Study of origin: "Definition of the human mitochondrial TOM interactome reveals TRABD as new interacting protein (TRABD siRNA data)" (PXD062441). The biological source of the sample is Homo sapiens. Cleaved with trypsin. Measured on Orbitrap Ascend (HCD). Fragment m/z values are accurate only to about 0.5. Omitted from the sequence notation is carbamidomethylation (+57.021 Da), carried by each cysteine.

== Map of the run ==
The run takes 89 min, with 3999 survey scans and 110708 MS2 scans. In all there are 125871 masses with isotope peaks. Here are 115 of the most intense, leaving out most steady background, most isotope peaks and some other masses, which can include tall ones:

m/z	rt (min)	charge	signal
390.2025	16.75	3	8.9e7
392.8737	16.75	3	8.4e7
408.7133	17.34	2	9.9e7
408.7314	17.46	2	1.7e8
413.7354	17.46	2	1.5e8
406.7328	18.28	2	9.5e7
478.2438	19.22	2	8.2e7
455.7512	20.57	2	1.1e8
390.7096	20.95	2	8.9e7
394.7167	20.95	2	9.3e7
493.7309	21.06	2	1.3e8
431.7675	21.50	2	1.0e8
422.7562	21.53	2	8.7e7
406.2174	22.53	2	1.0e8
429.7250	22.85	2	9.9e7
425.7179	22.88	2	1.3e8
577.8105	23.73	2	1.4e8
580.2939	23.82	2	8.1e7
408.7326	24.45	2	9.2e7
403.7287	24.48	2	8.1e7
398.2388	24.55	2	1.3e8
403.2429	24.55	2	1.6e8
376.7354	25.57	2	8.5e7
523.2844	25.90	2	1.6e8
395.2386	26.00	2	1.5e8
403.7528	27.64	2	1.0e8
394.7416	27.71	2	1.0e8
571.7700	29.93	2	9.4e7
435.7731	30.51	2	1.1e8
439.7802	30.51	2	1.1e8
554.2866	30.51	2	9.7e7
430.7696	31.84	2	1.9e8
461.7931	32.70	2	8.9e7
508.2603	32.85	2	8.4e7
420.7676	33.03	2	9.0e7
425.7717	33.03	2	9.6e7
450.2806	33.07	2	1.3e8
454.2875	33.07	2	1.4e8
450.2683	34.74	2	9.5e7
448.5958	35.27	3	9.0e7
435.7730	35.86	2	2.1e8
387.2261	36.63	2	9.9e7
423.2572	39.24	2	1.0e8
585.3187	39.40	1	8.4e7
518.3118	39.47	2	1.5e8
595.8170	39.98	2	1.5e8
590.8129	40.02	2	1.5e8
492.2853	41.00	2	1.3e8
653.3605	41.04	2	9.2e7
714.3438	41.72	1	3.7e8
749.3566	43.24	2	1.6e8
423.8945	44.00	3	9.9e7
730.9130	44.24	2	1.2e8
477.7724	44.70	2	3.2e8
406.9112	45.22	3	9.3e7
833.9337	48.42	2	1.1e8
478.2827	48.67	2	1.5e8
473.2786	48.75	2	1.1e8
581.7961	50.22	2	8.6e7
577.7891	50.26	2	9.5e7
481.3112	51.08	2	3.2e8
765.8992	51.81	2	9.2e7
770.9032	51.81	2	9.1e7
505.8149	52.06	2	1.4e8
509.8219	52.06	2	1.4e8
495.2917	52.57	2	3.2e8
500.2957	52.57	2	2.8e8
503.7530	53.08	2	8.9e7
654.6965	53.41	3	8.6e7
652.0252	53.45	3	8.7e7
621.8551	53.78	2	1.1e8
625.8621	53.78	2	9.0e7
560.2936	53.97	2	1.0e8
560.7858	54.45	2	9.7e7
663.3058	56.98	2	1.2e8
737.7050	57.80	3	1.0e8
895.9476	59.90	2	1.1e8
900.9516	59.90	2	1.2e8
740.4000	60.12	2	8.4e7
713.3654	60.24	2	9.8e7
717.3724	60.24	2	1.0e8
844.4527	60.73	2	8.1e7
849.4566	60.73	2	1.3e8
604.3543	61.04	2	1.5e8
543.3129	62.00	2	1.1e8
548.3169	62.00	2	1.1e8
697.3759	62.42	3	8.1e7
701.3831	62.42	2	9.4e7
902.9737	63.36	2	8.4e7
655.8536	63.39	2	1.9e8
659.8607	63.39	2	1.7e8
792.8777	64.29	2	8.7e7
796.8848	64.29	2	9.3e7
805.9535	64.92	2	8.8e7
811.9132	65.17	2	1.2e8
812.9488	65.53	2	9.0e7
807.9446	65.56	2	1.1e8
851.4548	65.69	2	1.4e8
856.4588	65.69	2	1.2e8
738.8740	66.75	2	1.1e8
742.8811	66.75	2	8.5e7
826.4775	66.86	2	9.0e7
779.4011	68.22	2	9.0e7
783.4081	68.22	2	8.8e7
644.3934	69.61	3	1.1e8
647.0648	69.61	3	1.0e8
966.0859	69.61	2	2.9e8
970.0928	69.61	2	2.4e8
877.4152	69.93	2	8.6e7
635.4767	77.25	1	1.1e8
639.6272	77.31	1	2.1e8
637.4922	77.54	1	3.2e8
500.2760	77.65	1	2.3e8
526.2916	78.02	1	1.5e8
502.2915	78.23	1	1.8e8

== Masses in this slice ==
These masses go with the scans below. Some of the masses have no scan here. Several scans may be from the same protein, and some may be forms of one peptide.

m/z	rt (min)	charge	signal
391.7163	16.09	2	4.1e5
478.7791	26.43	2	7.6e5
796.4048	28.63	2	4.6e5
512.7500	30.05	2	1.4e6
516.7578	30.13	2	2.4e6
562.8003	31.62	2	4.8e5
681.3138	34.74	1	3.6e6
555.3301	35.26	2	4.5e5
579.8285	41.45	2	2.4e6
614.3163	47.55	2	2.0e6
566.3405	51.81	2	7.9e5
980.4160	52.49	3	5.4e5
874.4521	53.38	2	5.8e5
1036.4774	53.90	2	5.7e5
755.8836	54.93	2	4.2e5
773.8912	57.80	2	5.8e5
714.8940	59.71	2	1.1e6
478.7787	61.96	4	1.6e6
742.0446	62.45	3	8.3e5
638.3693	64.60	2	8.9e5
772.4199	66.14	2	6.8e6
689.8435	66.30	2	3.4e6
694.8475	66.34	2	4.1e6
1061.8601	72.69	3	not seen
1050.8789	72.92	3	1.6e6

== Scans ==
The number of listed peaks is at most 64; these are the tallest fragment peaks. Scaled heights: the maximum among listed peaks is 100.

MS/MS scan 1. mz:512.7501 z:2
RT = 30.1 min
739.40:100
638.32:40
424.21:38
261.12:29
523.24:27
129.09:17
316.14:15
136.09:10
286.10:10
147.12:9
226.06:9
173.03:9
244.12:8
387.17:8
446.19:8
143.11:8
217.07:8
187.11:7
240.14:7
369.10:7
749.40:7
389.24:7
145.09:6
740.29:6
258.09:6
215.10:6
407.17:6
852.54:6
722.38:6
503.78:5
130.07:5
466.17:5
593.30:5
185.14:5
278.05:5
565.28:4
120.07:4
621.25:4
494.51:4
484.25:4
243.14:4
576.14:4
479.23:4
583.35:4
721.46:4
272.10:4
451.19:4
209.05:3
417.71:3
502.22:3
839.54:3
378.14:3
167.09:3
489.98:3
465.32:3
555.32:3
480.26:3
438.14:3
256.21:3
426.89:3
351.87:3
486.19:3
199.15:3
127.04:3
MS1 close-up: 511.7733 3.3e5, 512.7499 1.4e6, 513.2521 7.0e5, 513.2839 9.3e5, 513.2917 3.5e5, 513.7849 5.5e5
Ions assigned: {"y(1)-18": 129.09, "Y immonium": 136.09, "a(2)": 145.09, "y(1)": 147.12, "b(2)": 173.03, "y(2)-18": 243.14, "y(2)-17": 244.12, "a(3)": 258.09, "y(2)": 261.12, "b(3)": 286.10, "b(4)-18": 369.10, "b(4)": 387.17, "y(3)-17": 407.17, "y(3)": 424.21, "b(5)-18": 484.25, "b(5)": 502.22, "y(4)": 523.24, "b(6)-18": 583.35, "y(5)-17": 621.25, "y(5)": 638.32, "y(6)": 739.40, "y(6) M+1": 740.29}
Sequence: DGLTDVYNK (99%)
Protein: Acetyl-CoA acetyltransferase, mitochondrial (ACAT1, P24752)

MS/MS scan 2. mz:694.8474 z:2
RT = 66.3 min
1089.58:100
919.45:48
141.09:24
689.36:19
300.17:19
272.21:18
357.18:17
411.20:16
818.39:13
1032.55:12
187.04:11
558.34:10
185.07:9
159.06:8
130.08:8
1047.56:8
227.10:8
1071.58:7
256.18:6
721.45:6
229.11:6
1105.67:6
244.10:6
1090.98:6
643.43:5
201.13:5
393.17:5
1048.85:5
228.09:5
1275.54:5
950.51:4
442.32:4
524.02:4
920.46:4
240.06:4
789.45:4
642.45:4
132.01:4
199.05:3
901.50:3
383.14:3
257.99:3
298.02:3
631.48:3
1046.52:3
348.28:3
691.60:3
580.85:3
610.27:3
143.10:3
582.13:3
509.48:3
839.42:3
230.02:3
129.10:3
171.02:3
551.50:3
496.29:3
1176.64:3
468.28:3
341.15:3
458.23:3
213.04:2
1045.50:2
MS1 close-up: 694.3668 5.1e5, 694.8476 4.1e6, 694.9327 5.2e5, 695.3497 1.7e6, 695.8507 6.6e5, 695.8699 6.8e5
Ions assigned: {"W immonium": 159.06, "y(1)": 185.07, "a(2)": 272.21, "b(2)": 300.17, "b(3)": 357.18, "y(3)-18": 393.17, "y(3)": 411.20, "a(4)": 442.32, "y(4)": 558.34, "y(5)": 689.36, "y(6)": 818.39, "y(7)-18": 901.50, "y(7)": 919.45, "y(7) M+1": 920.46, "a(8)": 950.51, "y(8)": 1032.55, "a(9)": 1047.56, "y(9)-18": 1071.58, "y(9)": 1089.58, "a(10)": 1176.64, "y(10)": 1275.54}
Sequence: LWGLTEMFPER[Label:13C(6)15N(4)] (99%)
Protein: Mitochondrial import receptor subunit TOM22 homolog (TOMM22, Q9NS69)

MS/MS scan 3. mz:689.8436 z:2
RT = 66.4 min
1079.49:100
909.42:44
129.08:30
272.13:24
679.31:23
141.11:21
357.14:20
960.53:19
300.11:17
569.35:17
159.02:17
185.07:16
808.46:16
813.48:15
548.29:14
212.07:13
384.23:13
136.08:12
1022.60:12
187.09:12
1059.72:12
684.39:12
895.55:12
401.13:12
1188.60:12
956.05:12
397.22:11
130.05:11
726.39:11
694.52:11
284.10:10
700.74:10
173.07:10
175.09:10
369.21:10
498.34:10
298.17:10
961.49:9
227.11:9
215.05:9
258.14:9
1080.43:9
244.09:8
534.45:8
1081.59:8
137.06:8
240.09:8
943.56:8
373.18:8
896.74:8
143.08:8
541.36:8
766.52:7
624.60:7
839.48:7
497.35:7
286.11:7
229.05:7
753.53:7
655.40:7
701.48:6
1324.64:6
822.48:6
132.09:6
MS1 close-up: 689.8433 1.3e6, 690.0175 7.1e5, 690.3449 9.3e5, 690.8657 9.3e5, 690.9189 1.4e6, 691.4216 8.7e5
Relative to scan 2, the neutral mass is about 10.01 Da lighter. Recurring here: that scan's b(2) and b(3). Moved by the same mass: that scan's y(1) to 175.09, y(3) to 401.13, y(4) to 548.29, y(5) to 679.31, y(6) to 808.46.
Ions assigned: {"W immonium": 159.02, "y(1)": 175.09, "a(2)": 272.13, "y(2)-18": 286.11, "b(2)": 300.11, "b(3)": 357.14, "y(3)-17": 384.23, "y(3)": 401.13, "y(4)": 548.29, "y(5)": 679.31, "y(6)": 808.46, "b(7)-18": 813.48, "y(7)": 909.42, "b(8)-18": 960.53, "b(8)-18 M+1": 961.49, "y(8)": 1022.60, "y(9)": 1079.49, "y(9) M+1": 1080.43}
Sequence: LWGLTEMFPER (99%)
Protein: Mitochondrial import receptor subunit TOM22 homolog (TOMM22, Q9NS69)

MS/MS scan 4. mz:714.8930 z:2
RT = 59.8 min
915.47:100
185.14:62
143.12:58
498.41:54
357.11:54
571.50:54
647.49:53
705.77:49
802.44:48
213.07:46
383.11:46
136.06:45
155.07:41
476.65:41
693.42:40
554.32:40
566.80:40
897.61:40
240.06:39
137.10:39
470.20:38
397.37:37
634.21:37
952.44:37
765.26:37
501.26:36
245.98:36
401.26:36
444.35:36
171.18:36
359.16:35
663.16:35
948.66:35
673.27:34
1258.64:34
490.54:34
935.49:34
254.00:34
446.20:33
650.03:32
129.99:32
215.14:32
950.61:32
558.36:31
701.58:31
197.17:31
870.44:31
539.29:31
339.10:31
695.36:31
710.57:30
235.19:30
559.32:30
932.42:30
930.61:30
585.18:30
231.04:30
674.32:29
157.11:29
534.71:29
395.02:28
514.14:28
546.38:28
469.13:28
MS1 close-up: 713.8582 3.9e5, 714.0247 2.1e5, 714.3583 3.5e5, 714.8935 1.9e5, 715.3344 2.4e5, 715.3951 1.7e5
Ions assigned: {"Y immonium": 136.06, "a(2)": 143.12, "y(1)": 155.07, "b(2)": 171.18, "b(4)-18": 383.11, "b(4)": 401.26, "y(3)": 446.20, "b(5)": 514.14, "precursor-18^2": 705.77, "y(6)": 802.44, "b(8)": 870.44, "y(7)": 915.47, "y(10)": 1258.64}
Sequence: AVTEILQDIQYK[Label:13C(6)15N(2)] (99%)
Protein: Carbonic anhydrase-related protein (CA8, P35219)

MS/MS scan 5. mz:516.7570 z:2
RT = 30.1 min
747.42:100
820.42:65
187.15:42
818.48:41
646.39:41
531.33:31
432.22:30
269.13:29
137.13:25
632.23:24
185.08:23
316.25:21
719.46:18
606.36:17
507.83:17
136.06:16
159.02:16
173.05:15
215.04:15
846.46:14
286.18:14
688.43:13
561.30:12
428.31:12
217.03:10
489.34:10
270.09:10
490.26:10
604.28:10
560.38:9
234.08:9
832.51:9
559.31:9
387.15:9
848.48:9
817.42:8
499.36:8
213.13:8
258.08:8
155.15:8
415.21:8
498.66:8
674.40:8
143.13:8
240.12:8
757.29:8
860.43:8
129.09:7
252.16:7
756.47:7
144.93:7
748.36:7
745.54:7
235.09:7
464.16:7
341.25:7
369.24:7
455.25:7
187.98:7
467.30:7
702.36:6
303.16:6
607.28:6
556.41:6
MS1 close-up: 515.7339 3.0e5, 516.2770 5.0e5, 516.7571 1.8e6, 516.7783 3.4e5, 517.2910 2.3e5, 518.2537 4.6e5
Relative to scan 1, this peptide measures about 8.01 Da heavier. Recurring here: that scan's b(2), b(3) and b(4). Moved by the same mass: that scan's y(1) to 155.15, y(2) to 269.13, y(3) to 432.22, y(4) to 531.33, y(5) to 646.39.
Ions assigned: {"Y immonium": 136.06, "y(1)-18": 137.13, "y(1)": 155.15, "b(2)": 173.05, "y(2)-17": 252.16, "a(3)": 258.08, "y(2)": 269.13, "b(3)": 286.18, "b(4)-18": 369.24, "b(4)": 387.15, "y(3)-17": 415.21, "y(3)": 432.22, "precursor-18^2": 507.83, "y(4)": 531.33, "y(5)": 646.39, "y(6)": 747.42, "y(6) M+1": 748.36}
Sequence: DGLTDVYNK[Label:13C(6)15N(2)] (99%)
Protein: Acetyl-CoA acetyltransferase, mitochondrial (ACAT1, P24752)

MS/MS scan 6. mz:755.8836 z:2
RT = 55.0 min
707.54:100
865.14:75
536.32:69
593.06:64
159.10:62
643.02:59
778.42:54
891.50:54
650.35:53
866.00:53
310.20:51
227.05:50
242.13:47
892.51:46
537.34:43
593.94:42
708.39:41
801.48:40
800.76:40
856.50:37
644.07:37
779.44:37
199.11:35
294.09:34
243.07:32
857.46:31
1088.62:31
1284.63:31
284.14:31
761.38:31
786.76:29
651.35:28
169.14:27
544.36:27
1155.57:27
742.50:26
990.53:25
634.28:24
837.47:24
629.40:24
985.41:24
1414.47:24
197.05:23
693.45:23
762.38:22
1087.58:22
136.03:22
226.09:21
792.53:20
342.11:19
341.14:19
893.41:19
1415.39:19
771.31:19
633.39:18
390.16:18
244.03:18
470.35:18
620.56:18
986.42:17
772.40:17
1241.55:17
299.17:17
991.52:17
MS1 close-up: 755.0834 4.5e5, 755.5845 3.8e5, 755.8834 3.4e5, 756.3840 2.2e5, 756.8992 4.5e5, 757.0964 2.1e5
Ions assigned: {"a(2)": 199.11, "b(2)": 227.05, "y(2)": 284.14, "y(5)": 629.40, "y(11)^2": 643.02, "y(6)": 742.50, "y(8)": 985.41, "y(8) M+1": 986.42, "y(10)": 1155.57, "y(11)": 1284.63}
Sequence: IIEGLQDLDDDVR[Label:13C(6)15N(4)] (99%)
Protein: TATA-binding protein-associated factor 172 (BTAF1, O14981)

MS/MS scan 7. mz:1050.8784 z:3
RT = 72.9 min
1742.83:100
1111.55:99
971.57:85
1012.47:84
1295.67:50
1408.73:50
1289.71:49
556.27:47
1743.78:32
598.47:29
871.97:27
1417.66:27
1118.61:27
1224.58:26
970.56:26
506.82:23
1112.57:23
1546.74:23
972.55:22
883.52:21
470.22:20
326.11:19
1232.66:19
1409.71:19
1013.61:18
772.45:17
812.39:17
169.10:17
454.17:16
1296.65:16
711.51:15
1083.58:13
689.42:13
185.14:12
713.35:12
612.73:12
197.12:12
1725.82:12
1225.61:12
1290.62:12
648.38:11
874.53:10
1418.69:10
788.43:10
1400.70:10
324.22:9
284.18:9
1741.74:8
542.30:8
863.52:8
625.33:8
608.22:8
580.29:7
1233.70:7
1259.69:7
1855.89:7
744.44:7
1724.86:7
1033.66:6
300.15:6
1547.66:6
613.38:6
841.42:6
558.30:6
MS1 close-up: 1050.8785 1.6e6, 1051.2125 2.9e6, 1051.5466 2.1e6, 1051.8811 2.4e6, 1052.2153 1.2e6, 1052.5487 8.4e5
Ions assigned: {"b(2)-18": 169.10, "y(1)": 185.14, "y(2)": 284.18, "y(4)^2": 300.15, "b(3)": 324.22, "y(3)": 470.22, "b(9)^2": 506.82, "b(10)^2 or a(5)": 556.27, "y(4)-18": 580.29, "y(4)": 598.47, "b(11)^2": 612.73, "b(12)^2": 648.38, "y(5)": 711.51, "b(6)": 713.35, "b(14)-18^2": 744.44, "b(7)": 812.39, "y(14)^2": 871.97, "y(6)": 874.53, "b(8)": 883.52, "y(7)": 971.57, "y(7) M+1": 972.55, "b(9)": 1012.47, "b(9) M+1": 1013.61, "a(10)": 1083.58, "b(10)": 1111.55, "b(10) M+1": 1112.57, "y(8)": 1118.61, "b(11)": 1224.58, "b(11) M+1": 1225.61, "y(9)": 1232.66, "y(9) M+1": 1233.70, "y(10)": 1289.71, "y(10) M+1": 1290.62, "b(12)": 1295.67, "b(12) M+1": 1296.65, "y(11)-17": 1400.70, "b(13)": 1408.73, "b(13) M+1": 1409.71, "y(11)": 1417.66, "y(11) M+1": 1418.69, "y(12)": 1546.74, "y(12) M+1": 1547.66, "y(14)-18": 1724.86, "y(14)-17": 1725.82, "y(14)": 1742.83, "y(14) M+1": 1743.78, "y(15)": 1855.89}
Sequence: SVHPYEVAEVIALPVEQGNFPYLQWVR[Label:13C(6)15N(4)] (99%)
Protein: Protein CutA (CUTA, O60888)

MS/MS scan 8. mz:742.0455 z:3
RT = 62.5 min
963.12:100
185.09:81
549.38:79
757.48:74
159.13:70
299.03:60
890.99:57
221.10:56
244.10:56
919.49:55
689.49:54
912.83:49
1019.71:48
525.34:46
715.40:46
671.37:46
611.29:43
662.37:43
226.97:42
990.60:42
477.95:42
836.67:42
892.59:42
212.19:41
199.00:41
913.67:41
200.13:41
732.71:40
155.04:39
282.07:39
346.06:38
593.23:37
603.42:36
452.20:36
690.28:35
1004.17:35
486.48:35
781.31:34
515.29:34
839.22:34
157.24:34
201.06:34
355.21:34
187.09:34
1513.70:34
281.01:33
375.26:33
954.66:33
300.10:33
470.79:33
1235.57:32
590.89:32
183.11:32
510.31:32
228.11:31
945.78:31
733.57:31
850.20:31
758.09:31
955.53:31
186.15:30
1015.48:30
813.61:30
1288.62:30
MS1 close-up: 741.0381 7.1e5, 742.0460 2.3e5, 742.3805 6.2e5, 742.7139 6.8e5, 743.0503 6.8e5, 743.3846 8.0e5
Ions assigned: {"a(2)": 159.13, "y(1)": 185.09, "b(2)": 187.09, "y(5)": 689.49, "y(12)^2": 757.48, "y(15)^2": 890.99, "y(16)^2": 919.49, "y(17)^2": 963.12, "y(18)^2": 1019.71, "y(10)": 1288.62, "y(12)": 1513.70}
Sequence: SVLSGGPLPQGHEFELYEVR[Label:13C(6)15N(4)] (90%)
Protein: Carbonic anhydrase-related protein (CA8, P35219)

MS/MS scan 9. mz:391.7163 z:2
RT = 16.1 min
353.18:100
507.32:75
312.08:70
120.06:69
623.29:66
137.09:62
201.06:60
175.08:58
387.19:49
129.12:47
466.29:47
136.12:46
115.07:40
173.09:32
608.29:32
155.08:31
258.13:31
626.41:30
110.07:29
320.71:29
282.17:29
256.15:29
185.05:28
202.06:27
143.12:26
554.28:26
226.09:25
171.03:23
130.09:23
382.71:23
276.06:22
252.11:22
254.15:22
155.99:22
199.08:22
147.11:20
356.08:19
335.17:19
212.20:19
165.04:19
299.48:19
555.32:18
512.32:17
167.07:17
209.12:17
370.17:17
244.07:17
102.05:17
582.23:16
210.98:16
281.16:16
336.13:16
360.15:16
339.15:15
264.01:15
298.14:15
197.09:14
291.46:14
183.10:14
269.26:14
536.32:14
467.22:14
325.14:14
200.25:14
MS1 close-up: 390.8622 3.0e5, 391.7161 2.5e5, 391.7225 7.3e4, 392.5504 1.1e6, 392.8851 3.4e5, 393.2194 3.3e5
Ions assigned: {"H immonium": 110.07, "b(2)": 129.12, "y(1)": 175.08, "y(2)": 276.06, "b(4)": 370.17, "precursor-18^2": 382.71, "b(5)": 507.32, "b(6)": 608.29}
Sequence: AGQLHTR (70%)
Protein: Collagen alpha-6(IV) chain (COL4A6, Q14031), if the peptide is right

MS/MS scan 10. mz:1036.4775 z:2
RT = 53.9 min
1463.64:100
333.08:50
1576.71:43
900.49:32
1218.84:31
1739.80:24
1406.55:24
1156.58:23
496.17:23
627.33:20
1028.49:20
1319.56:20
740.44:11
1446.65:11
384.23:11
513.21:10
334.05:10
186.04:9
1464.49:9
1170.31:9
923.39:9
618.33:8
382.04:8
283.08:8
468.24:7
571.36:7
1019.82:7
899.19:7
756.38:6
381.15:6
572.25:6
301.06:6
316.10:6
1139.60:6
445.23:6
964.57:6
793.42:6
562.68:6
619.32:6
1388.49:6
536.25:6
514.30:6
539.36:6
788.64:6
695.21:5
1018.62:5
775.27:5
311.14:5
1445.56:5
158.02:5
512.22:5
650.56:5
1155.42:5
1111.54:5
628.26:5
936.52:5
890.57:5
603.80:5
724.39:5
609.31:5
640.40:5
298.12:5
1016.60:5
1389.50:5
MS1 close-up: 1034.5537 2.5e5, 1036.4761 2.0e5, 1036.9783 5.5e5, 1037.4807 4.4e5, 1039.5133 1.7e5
Ions assigned: {"a(2)": 158.02, "b(2)": 186.04, "b(3)-17": 316.10, "b(3)": 333.08, "y(3)": 384.23, "a(4)": 468.24, "b(4)": 496.17, "y(4)": 513.21, "y(5)": 627.33, "y(5) M+1": 628.26, "y(6)": 740.44, "y(7)": 900.49, "y(8)": 1028.49, "y(9)-17": 1139.60, "b(10)-17": 1155.42, "y(9)": 1156.58, "y(10)": 1319.56, "y(11)": 1406.55, "y(12)-17": 1446.65, "y(12)": 1463.64, "y(12) M+1": 1464.49, "y(13)": 1576.71, "y(14)": 1739.80}
Sequence: NAFYIGSYQQCINEAQR[Label:13C(6)15N(4)] (99%)
Protein: Coatomer subunit epsilon (COPE, O14579)

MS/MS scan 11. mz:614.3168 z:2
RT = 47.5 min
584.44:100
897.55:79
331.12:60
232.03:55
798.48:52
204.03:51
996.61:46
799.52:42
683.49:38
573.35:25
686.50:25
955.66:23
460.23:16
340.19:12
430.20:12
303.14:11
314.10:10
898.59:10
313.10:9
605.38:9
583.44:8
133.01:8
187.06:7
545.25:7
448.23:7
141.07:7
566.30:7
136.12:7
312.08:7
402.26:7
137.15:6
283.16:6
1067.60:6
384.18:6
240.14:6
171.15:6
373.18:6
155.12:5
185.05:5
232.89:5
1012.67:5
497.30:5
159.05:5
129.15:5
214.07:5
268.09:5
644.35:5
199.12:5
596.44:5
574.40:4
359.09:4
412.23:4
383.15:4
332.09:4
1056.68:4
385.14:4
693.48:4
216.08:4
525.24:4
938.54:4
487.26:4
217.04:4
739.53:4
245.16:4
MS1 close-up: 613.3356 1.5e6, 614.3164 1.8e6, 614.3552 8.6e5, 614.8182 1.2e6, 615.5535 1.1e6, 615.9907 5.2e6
Ions assigned: {"a(1)": 133.01, "y(1)": 155.12, "a(2)": 204.03, "b(2)-18": 214.07, "b(2)": 232.03, "y(3)": 283.16, "a(3)": 303.14, "b(3)-18": 313.10, "b(3)-17": 314.10, "b(3)": 331.12, "y(4)": 340.19, "a(4)": 402.26, "b(4)-18": 412.23, "b(4)": 430.20, "y(5)": 487.26, "b(5)": 545.25, "y(6)-18": 566.30, "y(6)": 584.44, "precursor-18^2": 605.38, "b(6)": 644.35, "y(7)": 683.49, "y(8)": 798.48, "y(9)": 897.55, "y(9) M+1": 898.59, "y(10)": 996.61, "y(11)": 1067.60}
Sequence: CAVVDVPFGGAK[Label:13C(6)15N(2)] (99%)
Protein: Glutamate dehydrogenase 1, mitochondrial (GLUD1, P00367) (or a close relative)

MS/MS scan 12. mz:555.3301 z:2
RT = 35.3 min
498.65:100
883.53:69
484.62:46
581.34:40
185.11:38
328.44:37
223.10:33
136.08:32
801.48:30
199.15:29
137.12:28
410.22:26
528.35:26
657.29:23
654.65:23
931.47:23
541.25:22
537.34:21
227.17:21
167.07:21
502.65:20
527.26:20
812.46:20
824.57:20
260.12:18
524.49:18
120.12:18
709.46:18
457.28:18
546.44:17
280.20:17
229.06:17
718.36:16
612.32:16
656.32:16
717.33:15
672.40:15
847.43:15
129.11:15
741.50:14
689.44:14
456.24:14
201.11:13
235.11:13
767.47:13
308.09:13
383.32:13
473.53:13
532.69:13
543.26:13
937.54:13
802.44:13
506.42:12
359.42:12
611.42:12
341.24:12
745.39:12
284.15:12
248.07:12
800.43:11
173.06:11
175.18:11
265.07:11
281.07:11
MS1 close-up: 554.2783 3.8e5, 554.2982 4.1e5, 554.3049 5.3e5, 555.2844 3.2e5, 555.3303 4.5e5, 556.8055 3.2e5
Ions assigned: {"y(1)": 185.11, "a(2)": 199.15, "b(2)": 227.17, "b(3)-18": 280.20, "y(2)": 284.15, "a(4)": 341.24, "y(3)": 383.32, "y(9)^2": 498.65, "precursor-18^2": 546.44, "y(5)": 612.32, "b(7)-18": 709.46, "y(6)": 741.50, "y(7)": 812.46, "y(8)": 883.53}
Sequence: LLAAEQTVVR[Label:13C(6)15N(4)] (99%)
Protein: Pericentrin (PCNT, O95613)

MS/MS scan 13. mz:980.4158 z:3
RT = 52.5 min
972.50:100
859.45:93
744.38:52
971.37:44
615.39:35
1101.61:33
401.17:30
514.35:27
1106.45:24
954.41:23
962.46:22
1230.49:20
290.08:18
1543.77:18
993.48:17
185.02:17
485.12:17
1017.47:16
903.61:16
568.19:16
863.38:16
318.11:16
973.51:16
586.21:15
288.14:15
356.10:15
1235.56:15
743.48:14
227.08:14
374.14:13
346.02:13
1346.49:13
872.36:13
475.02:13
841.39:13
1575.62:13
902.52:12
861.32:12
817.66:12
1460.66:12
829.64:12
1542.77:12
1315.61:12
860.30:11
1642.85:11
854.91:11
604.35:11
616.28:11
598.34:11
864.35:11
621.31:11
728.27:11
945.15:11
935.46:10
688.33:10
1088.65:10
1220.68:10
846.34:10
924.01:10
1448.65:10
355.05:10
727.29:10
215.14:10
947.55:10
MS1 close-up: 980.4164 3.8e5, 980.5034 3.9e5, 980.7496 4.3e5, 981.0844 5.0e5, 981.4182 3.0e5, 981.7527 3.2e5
Ions assigned: {"y(1)": 185.02, "b(4)-18": 355.05, "y(3)": 401.17, "y(4)": 514.35, "y(5)-17": 598.34, "y(5)": 615.39, "y(5) M+1": 616.28, "y(6)": 744.38, "y(7)-18": 841.39, "b(8)-18 or b(15)-18^2": 846.34, "y(7)": 859.45, "y(7) M+1": 860.30, "y(8)-18": 954.41, "y(8)": 972.50, "y(8) M+1": 973.51, "b(9)": 993.48, "y(9)": 1101.61, "b(10)": 1106.45, "y(10)": 1230.49, "b(11)": 1235.56, "y(12)": 1460.66, "y(13)": 1575.62}
Sequence: GDAEK[Label:13C(6)15N(2)]PEEELEEDDDEELDETLSER[Label:13C(6)15N(4)] (99%)
Protein: Mitochondrial import receptor subunit TOM22 homolog (TOMM22, Q9NS69)

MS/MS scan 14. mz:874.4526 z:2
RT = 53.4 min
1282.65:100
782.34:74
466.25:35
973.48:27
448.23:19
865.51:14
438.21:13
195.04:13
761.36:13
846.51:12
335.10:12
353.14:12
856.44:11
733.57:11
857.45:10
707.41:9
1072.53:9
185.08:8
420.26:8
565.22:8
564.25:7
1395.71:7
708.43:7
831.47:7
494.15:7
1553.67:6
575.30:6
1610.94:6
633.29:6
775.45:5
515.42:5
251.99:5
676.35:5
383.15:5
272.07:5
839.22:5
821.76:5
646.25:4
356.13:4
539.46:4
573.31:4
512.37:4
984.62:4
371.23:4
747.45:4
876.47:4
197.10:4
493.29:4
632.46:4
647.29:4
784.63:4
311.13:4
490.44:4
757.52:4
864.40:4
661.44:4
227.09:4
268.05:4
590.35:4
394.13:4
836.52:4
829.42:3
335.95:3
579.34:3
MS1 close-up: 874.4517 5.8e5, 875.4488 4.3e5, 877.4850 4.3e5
Ions assigned: {"y(1)": 185.08, "b(2)": 195.04, "b(3)": 251.99, "b(4)-18": 335.10, "b(4)": 353.14, "a(5)": 438.21, "b(5)-18": 448.23, "b(5)": 466.25, "y(4)": 575.30, "b(7)": 676.35, "a(8)": 747.45, "b(15)^2": 782.34, "precursor-18^2": 865.51, "y(7)": 876.47, "y(8) or b(10)": 973.48, "y(9)": 1072.53, "y(11)": 1282.65, "y(12)": 1395.71, "y(14)": 1553.67, "y(15)": 1610.94}
Sequence: HGGTIPIVPTAEFQDR[Label:13C(6)15N(4)] (99%)
Protein: Glutamate dehydrogenase 1, mitochondrial (GLUD1, P00367)

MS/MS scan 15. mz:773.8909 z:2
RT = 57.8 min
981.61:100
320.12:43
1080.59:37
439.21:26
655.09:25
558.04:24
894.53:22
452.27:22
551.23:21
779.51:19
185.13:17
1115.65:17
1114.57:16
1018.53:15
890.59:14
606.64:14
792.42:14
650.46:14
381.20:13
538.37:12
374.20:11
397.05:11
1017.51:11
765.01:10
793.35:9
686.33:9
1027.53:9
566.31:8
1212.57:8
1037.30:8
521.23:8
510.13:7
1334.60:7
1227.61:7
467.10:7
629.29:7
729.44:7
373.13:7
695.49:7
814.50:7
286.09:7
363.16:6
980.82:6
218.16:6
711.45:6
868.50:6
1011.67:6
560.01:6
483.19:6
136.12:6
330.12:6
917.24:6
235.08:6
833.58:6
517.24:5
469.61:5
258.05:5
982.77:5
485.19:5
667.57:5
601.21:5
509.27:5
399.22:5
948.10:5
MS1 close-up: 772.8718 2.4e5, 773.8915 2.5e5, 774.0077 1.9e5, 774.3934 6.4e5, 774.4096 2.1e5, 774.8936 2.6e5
Ions assigned: {"y(1)": 185.13, "b(3)": 320.12, "y(3)-18": 363.16, "y(3)": 381.20, "a(4)": 439.21, "y(4)": 452.27, "b(4)": 467.10, "a(5)": 538.37, "y(5)": 551.23, "b(5)": 566.31, "y(6)": 650.46, "precursor-18^2": 765.01, "y(7)": 779.51, "y(8)": 894.53, "y(9)": 981.61, "y(9) M+1": 982.77, "y(10)": 1080.59, "y(11)": 1227.61, "a(13)": 1334.60}
Sequence: FGDFVSDEVVAPVR[Label:13C(6)15N(4)] (99%)
Protein: TATA-binding protein-associated factor 172 (BTAF1, O14981)

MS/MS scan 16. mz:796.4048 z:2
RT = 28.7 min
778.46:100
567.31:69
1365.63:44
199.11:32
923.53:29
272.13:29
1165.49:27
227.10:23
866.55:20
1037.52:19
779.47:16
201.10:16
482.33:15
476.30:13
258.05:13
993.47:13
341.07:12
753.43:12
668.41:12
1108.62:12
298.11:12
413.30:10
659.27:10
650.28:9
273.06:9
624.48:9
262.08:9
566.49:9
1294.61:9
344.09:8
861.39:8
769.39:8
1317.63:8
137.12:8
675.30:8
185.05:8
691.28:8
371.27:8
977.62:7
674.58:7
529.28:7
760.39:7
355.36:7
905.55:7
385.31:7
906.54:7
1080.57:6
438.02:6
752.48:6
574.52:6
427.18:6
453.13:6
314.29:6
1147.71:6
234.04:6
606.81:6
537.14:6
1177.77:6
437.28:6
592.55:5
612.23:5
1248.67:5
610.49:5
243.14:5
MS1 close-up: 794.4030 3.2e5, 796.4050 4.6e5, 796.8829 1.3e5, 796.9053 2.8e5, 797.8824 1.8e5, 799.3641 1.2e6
Ions assigned: {"y(1)-18": 137.12, "a(2)": 199.11, "b(2)": 227.10, "b(3)": 298.11, "y(3)": 341.07, "b(4)": 427.18, "b(6)-18": 537.14, "y(5)": 567.31, "y(6)-18": 650.28, "y(6)": 668.41, "y(7)-17": 752.48, "y(7)": 769.39, "y(8)": 866.55, "y(9)-18": 905.55, "y(9)": 923.53, "y(10)": 1037.52, "y(11)": 1108.62, "y(12)-18": 1147.71, "y(12)": 1165.49, "y(13)": 1294.61, "y(14)": 1365.63}
Sequence: IIAEGANGPTTPEADK[Label:13C(6)15N(2)] (99%)
Protein: Glutamate dehydrogenase 1, mitochondrial (GLUD1, P00367) (or a close relative)

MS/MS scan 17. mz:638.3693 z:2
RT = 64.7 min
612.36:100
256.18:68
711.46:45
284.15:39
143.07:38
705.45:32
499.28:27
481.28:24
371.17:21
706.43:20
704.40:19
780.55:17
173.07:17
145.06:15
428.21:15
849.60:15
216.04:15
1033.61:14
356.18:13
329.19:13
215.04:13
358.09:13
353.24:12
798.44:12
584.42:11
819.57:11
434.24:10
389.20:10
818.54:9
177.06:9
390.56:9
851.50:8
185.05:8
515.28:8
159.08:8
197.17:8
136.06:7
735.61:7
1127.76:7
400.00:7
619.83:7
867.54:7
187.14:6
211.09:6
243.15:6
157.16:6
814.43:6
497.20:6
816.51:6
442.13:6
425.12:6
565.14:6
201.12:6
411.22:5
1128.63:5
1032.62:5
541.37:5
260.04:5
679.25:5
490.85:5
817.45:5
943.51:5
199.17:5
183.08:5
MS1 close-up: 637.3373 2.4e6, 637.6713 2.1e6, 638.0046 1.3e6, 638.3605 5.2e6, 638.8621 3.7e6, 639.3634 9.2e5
Ions assigned: {"Y immonium": 136.06, "y(1)": 185.05, "a(2)": 187.14, "b(2)-18": 197.17, "b(2)": 215.04, "y(2) or a(3)": 284.15, "b(4)": 425.12, "y(5)": 541.37, "y(6)": 704.40, "y(7)": 851.50}
Sequence: TLPLFYGSIVR[Label:13C(6)15N(4)] (75%)
Protein: Structural maintenance of chromosomes flexible hinge domain-containing protein 1 (SMCHD1, A6NHR9), if the peptide is right

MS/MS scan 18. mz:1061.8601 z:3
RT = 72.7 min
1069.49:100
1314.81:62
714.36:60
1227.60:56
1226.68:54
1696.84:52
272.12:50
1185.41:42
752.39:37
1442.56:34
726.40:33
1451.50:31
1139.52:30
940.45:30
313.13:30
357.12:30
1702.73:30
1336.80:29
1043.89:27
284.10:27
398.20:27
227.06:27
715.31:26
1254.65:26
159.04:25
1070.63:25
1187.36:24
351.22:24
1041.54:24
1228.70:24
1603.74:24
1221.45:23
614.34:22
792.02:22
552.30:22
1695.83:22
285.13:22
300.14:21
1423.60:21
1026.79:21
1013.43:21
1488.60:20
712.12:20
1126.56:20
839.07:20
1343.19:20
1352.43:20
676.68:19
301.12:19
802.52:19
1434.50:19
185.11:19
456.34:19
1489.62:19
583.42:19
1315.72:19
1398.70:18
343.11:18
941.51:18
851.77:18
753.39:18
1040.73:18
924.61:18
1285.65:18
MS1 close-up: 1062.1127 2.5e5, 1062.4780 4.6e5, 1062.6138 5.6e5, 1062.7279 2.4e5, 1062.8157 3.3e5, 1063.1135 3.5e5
Ions assigned: no ion series assigned
Sequence: no confident match

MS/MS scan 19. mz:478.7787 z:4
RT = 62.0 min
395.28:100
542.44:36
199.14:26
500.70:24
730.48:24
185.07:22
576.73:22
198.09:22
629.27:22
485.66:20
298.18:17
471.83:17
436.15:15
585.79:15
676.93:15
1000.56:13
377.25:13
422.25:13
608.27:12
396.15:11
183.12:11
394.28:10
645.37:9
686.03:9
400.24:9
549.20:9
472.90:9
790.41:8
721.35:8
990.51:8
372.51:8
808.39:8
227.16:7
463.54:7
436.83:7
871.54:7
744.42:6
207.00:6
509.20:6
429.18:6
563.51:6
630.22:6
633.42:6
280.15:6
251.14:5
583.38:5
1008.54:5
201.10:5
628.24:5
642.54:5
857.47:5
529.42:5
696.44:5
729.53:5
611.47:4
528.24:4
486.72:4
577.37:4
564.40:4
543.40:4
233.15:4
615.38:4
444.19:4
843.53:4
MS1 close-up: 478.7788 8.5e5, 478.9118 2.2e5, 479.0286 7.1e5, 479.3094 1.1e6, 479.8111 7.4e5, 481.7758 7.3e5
Ions assigned: {"y(1)": 185.07, "y(3)^2": 198.09, "a(2)": 199.14, "b(2)": 227.16, "y(2)-18": 280.15, "y(2)": 298.18, "y(3)-18": 377.25, "y(3)": 395.28, "y(3) M+1": 396.15, "b(7)^2": 436.15, "y(8)^2": 471.83, "b(8)^2": 485.66, "b(9)^2 or y(4)": 542.44, "b(15)^3 or b(10)-18^2": 576.73, "b(10)^2": 585.79, "y(5)": 629.27, "y(5) M+1": 630.22, "b(11)^2": 642.54, "b(12)-18^2": 676.93, "b(12)^2": 686.03, "b(7)": 871.54}
Sequence: IIK[Label:13C(6)15N(2)]PCNHVLSLSFPIR[Label:13C(6)15N(4)] (99%)
Protein: Glutamate dehydrogenase 1, mitochondrial (GLUD1, P00367) (or a close relative)

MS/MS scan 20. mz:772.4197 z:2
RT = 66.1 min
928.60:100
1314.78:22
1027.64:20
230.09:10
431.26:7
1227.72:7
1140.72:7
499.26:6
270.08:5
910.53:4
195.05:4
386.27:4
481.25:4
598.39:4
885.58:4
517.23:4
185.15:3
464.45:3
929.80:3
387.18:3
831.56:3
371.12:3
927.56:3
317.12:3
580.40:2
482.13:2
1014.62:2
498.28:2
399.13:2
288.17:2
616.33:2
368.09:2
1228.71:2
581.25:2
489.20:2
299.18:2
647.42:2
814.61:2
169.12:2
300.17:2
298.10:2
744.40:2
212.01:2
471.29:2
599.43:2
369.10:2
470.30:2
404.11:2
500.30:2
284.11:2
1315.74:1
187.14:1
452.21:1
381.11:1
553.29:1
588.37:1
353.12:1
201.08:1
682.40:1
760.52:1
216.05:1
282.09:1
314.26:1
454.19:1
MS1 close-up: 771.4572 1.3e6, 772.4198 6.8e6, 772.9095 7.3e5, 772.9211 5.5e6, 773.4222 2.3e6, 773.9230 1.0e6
Ions assigned: {"y(1)": 185.15, "b(2)": 230.09, "b(3)": 317.12, "b(4)-18": 386.27, "y(3)": 431.26, "b(5)-18": 499.26, "b(5)": 517.23, "b(6)-18": 598.39, "b(6)": 616.33, "y(7)": 831.56, "y(8)-18": 910.53, "y(8)": 928.60, "y(9)": 1027.64, "y(10)": 1140.72, "y(11)": 1227.72, "y(11) M+1": 1228.71, "y(12)": 1314.78, "y(12) M+1": 1315.74}
Sequence: TQSSLVPALTDFVR[Label:13C(6)15N(4)] (99%)
Protein: Protein CutA (CUTA, O60888)

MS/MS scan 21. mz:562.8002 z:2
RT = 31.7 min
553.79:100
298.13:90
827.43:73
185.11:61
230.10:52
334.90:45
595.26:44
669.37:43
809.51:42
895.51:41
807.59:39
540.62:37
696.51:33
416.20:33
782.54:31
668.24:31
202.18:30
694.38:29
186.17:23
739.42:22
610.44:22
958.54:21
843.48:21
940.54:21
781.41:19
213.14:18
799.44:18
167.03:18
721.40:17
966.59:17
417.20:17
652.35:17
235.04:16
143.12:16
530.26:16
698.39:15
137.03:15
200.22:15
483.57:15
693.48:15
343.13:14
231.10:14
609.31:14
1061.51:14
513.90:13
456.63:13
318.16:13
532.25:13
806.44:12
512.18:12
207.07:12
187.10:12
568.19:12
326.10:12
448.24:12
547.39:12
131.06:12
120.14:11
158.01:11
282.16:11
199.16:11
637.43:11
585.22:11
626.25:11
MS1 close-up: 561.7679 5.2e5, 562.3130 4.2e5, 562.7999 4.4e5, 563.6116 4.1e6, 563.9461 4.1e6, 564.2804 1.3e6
Ions assigned: {"F immonium": 120.14, "y(1)": 185.11, "b(2)": 282.16, "y(2) or y(5)^2": 298.13, "b(4)-18": 512.18, "b(4)": 530.26, "precursor-18^2": 553.79, "y(5)": 595.26, "b(5)-18": 609.31, "y(6)": 696.51, "b(6)": 698.39, "a(7)": 799.44, "b(7)": 827.43, "y(7)": 843.48, "b(8)": 940.54, "y(8)": 958.54}
Sequence: R[Label:13C(6)15N(4)]DFTPAELR[Label:13C(6)15N(4)] (99%)
Protein: Membrane-associated progesterone receptor component 1 (PGRMC1, O00264)

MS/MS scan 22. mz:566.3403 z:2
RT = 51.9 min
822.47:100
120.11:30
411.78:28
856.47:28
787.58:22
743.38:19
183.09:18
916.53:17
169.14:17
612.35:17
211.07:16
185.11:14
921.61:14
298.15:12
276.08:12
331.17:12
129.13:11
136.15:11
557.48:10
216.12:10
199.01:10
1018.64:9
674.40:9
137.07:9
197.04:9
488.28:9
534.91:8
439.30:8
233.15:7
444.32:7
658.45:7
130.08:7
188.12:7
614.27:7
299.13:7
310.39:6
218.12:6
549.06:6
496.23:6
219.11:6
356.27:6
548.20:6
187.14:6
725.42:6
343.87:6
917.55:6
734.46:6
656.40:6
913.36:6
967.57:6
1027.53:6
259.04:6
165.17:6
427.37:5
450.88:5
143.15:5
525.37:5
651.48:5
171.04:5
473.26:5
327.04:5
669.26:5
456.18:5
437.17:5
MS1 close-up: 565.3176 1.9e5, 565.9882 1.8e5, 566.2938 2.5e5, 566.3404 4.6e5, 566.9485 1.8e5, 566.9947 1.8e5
Ions assigned: {"a(2)": 183.09, "y(1)": 185.11, "b(2)": 211.07, "y(2)": 298.15, "y(7)^2": 411.78, "y(3)": 427.37, "precursor-18^2": 557.48, "y(5)": 612.35, "y(6)": 725.42, "y(7)": 822.47, "y(8)": 921.61, "y(9)": 1018.64}
Sequence: IPVPINAELR[Label:13C(6)15N(4)] (99%)
Protein: TATA-binding protein-associated factor 172 (BTAF1, O14981)

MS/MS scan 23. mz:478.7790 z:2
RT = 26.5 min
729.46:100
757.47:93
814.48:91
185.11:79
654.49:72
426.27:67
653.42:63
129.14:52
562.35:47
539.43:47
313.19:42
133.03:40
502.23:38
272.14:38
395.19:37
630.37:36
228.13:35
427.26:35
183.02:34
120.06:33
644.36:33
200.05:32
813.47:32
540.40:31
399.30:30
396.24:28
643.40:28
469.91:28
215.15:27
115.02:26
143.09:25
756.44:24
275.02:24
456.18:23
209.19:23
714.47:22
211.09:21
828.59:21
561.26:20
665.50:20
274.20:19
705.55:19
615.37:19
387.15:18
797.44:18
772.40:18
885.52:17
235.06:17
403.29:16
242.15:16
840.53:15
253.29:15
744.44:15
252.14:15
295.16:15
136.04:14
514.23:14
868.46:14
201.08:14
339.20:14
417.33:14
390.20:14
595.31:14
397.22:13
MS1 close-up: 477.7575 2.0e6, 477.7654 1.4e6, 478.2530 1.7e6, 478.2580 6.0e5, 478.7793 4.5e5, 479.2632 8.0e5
Ions assigned: {"y(1)-18": 129.14, "b(2)": 200.05, "y(2)": 275.02, "b(3)-18": 295.16, "b(3)": 313.19, "y(3)": 403.29, "b(4)": 426.27, "precursor-18^2": 469.91, "y(4)-17": 514.23, "y(5)": 644.36, "y(6)": 757.47, "y(7)": 828.59}
Sequence: QALIQQQK (80%); VQVQVVER (10%)
More than one peptide fits the precursor and some of the fragments.
Protein: Zinc finger protein 484 (ZNF484, Q5JVG2), if the peptide is right

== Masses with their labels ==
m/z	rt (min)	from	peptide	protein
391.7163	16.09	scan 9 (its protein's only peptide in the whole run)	AGQLHTR (uncertain)	COL4A6, if the peptide is right (rests on one peptide)
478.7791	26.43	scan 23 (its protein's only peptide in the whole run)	QALIQQQK (uncertain)	ZNF484, if the peptide is right (rests on one peptide)
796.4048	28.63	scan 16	IIAEGANGPTTPEADK[Label:13C(6)15N(2)]	GLUD1 (or a close relative)
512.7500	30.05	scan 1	DGLTDVYNK	ACAT1
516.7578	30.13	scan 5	DGLTDVYNK[Label:13C(6)15N(2)]	ACAT1
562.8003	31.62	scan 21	R[Label:13C(6)15N(4)]DFTPAELR[Label:13C(6)15N(4)]	PGRMC1
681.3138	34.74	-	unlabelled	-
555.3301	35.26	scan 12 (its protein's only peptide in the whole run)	LLAAEQTVVR[Label:13C(6)15N(4)]	PCNT (rests on one peptide)
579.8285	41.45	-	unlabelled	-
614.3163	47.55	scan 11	CAVVDVPFGGAK[Label:13C(6)15N(2)]	GLUD1 (or a close relative)
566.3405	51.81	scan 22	IPVPINAELR[Label:13C(6)15N(4)]	BTAF1
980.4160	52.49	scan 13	GDAEK[Label:13C(6)15N(2)]PEEELEEDDDEELDETLSER[Label:13C(6)15N(4)]	TOMM22
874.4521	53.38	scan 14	HGGTIPIVPTAEFQDR[Label:13C(6)15N(4)]	GLUD1
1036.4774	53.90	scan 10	NAFYIGSYQQCINEAQR[Label:13C(6)15N(4)]	COPE
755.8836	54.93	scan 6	IIEGLQDLDDDVR[Label:13C(6)15N(4)]	BTAF1
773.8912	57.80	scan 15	FGDFVSDEVVAPVR[Label:13C(6)15N(4)]	BTAF1
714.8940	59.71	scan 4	AVTEILQDIQYK[Label:13C(6)15N(2)]	CA8
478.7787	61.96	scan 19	IIK[Label:13C(6)15N(2)]PCNHVLSLSFPIR[Label:13C(6)15N(4)]	GLUD1 (or a close relative)
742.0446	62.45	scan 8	SVLSGGPLPQGHEFELYEVR[Label:13C(6)15N(4)]	CA8
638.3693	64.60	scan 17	TLPLFYGSIVR[Label:13C(6)15N(4)] (uncertain)	SMCHD1, if the peptide is right
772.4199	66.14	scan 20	TQSSLVPALTDFVR[Label:13C(6)15N(4)]	CUTA
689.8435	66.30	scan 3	LWGLTEMFPER	TOMM22
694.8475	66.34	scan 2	LWGLTEMFPER[Label:13C(6)15N(4)]	TOMM22
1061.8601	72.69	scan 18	unlabelled	-
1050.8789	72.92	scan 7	SVHPYEVAEVIALPVEQGNFPYLQWVR[Label:13C(6)15N(4)]	CUTA

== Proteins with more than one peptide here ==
- Scans 2, 3 and 13: 2 peptides of Mitochondrial import receptor subunit TOM22 homolog (TOMM22, Q9NS69). These scans cover residues 23-58 of its 142 residues.
- Scans 4 and 8: 2 peptides of Carbonic anhydrase-related protein (CA8, P35219). These scans cover residues 97-116 and 181-192 of its 290 residues.
- Scans 6, 15 and 22: 3 peptides of TATA-binding protein-associated factor 172 (BTAF1, O14981). These scans cover residues 355-368, 435-447 and 1258-1267 of its 1849 residues.
- Scans 7 and 20: 2 peptides of Protein CutA (CUTA, O60888). These scans cover residues 125-165 of its 179 residues.
- Scans 11, 14, 16 and 19: 4 peptides of Glutamate dehydrogenase 1, mitochondrial (GLUD1, P00367). These scans cover residues 108-123, 172-183, 400-415 and 481-496 of its 558 residues. 3 of the peptides could also come from a close relative.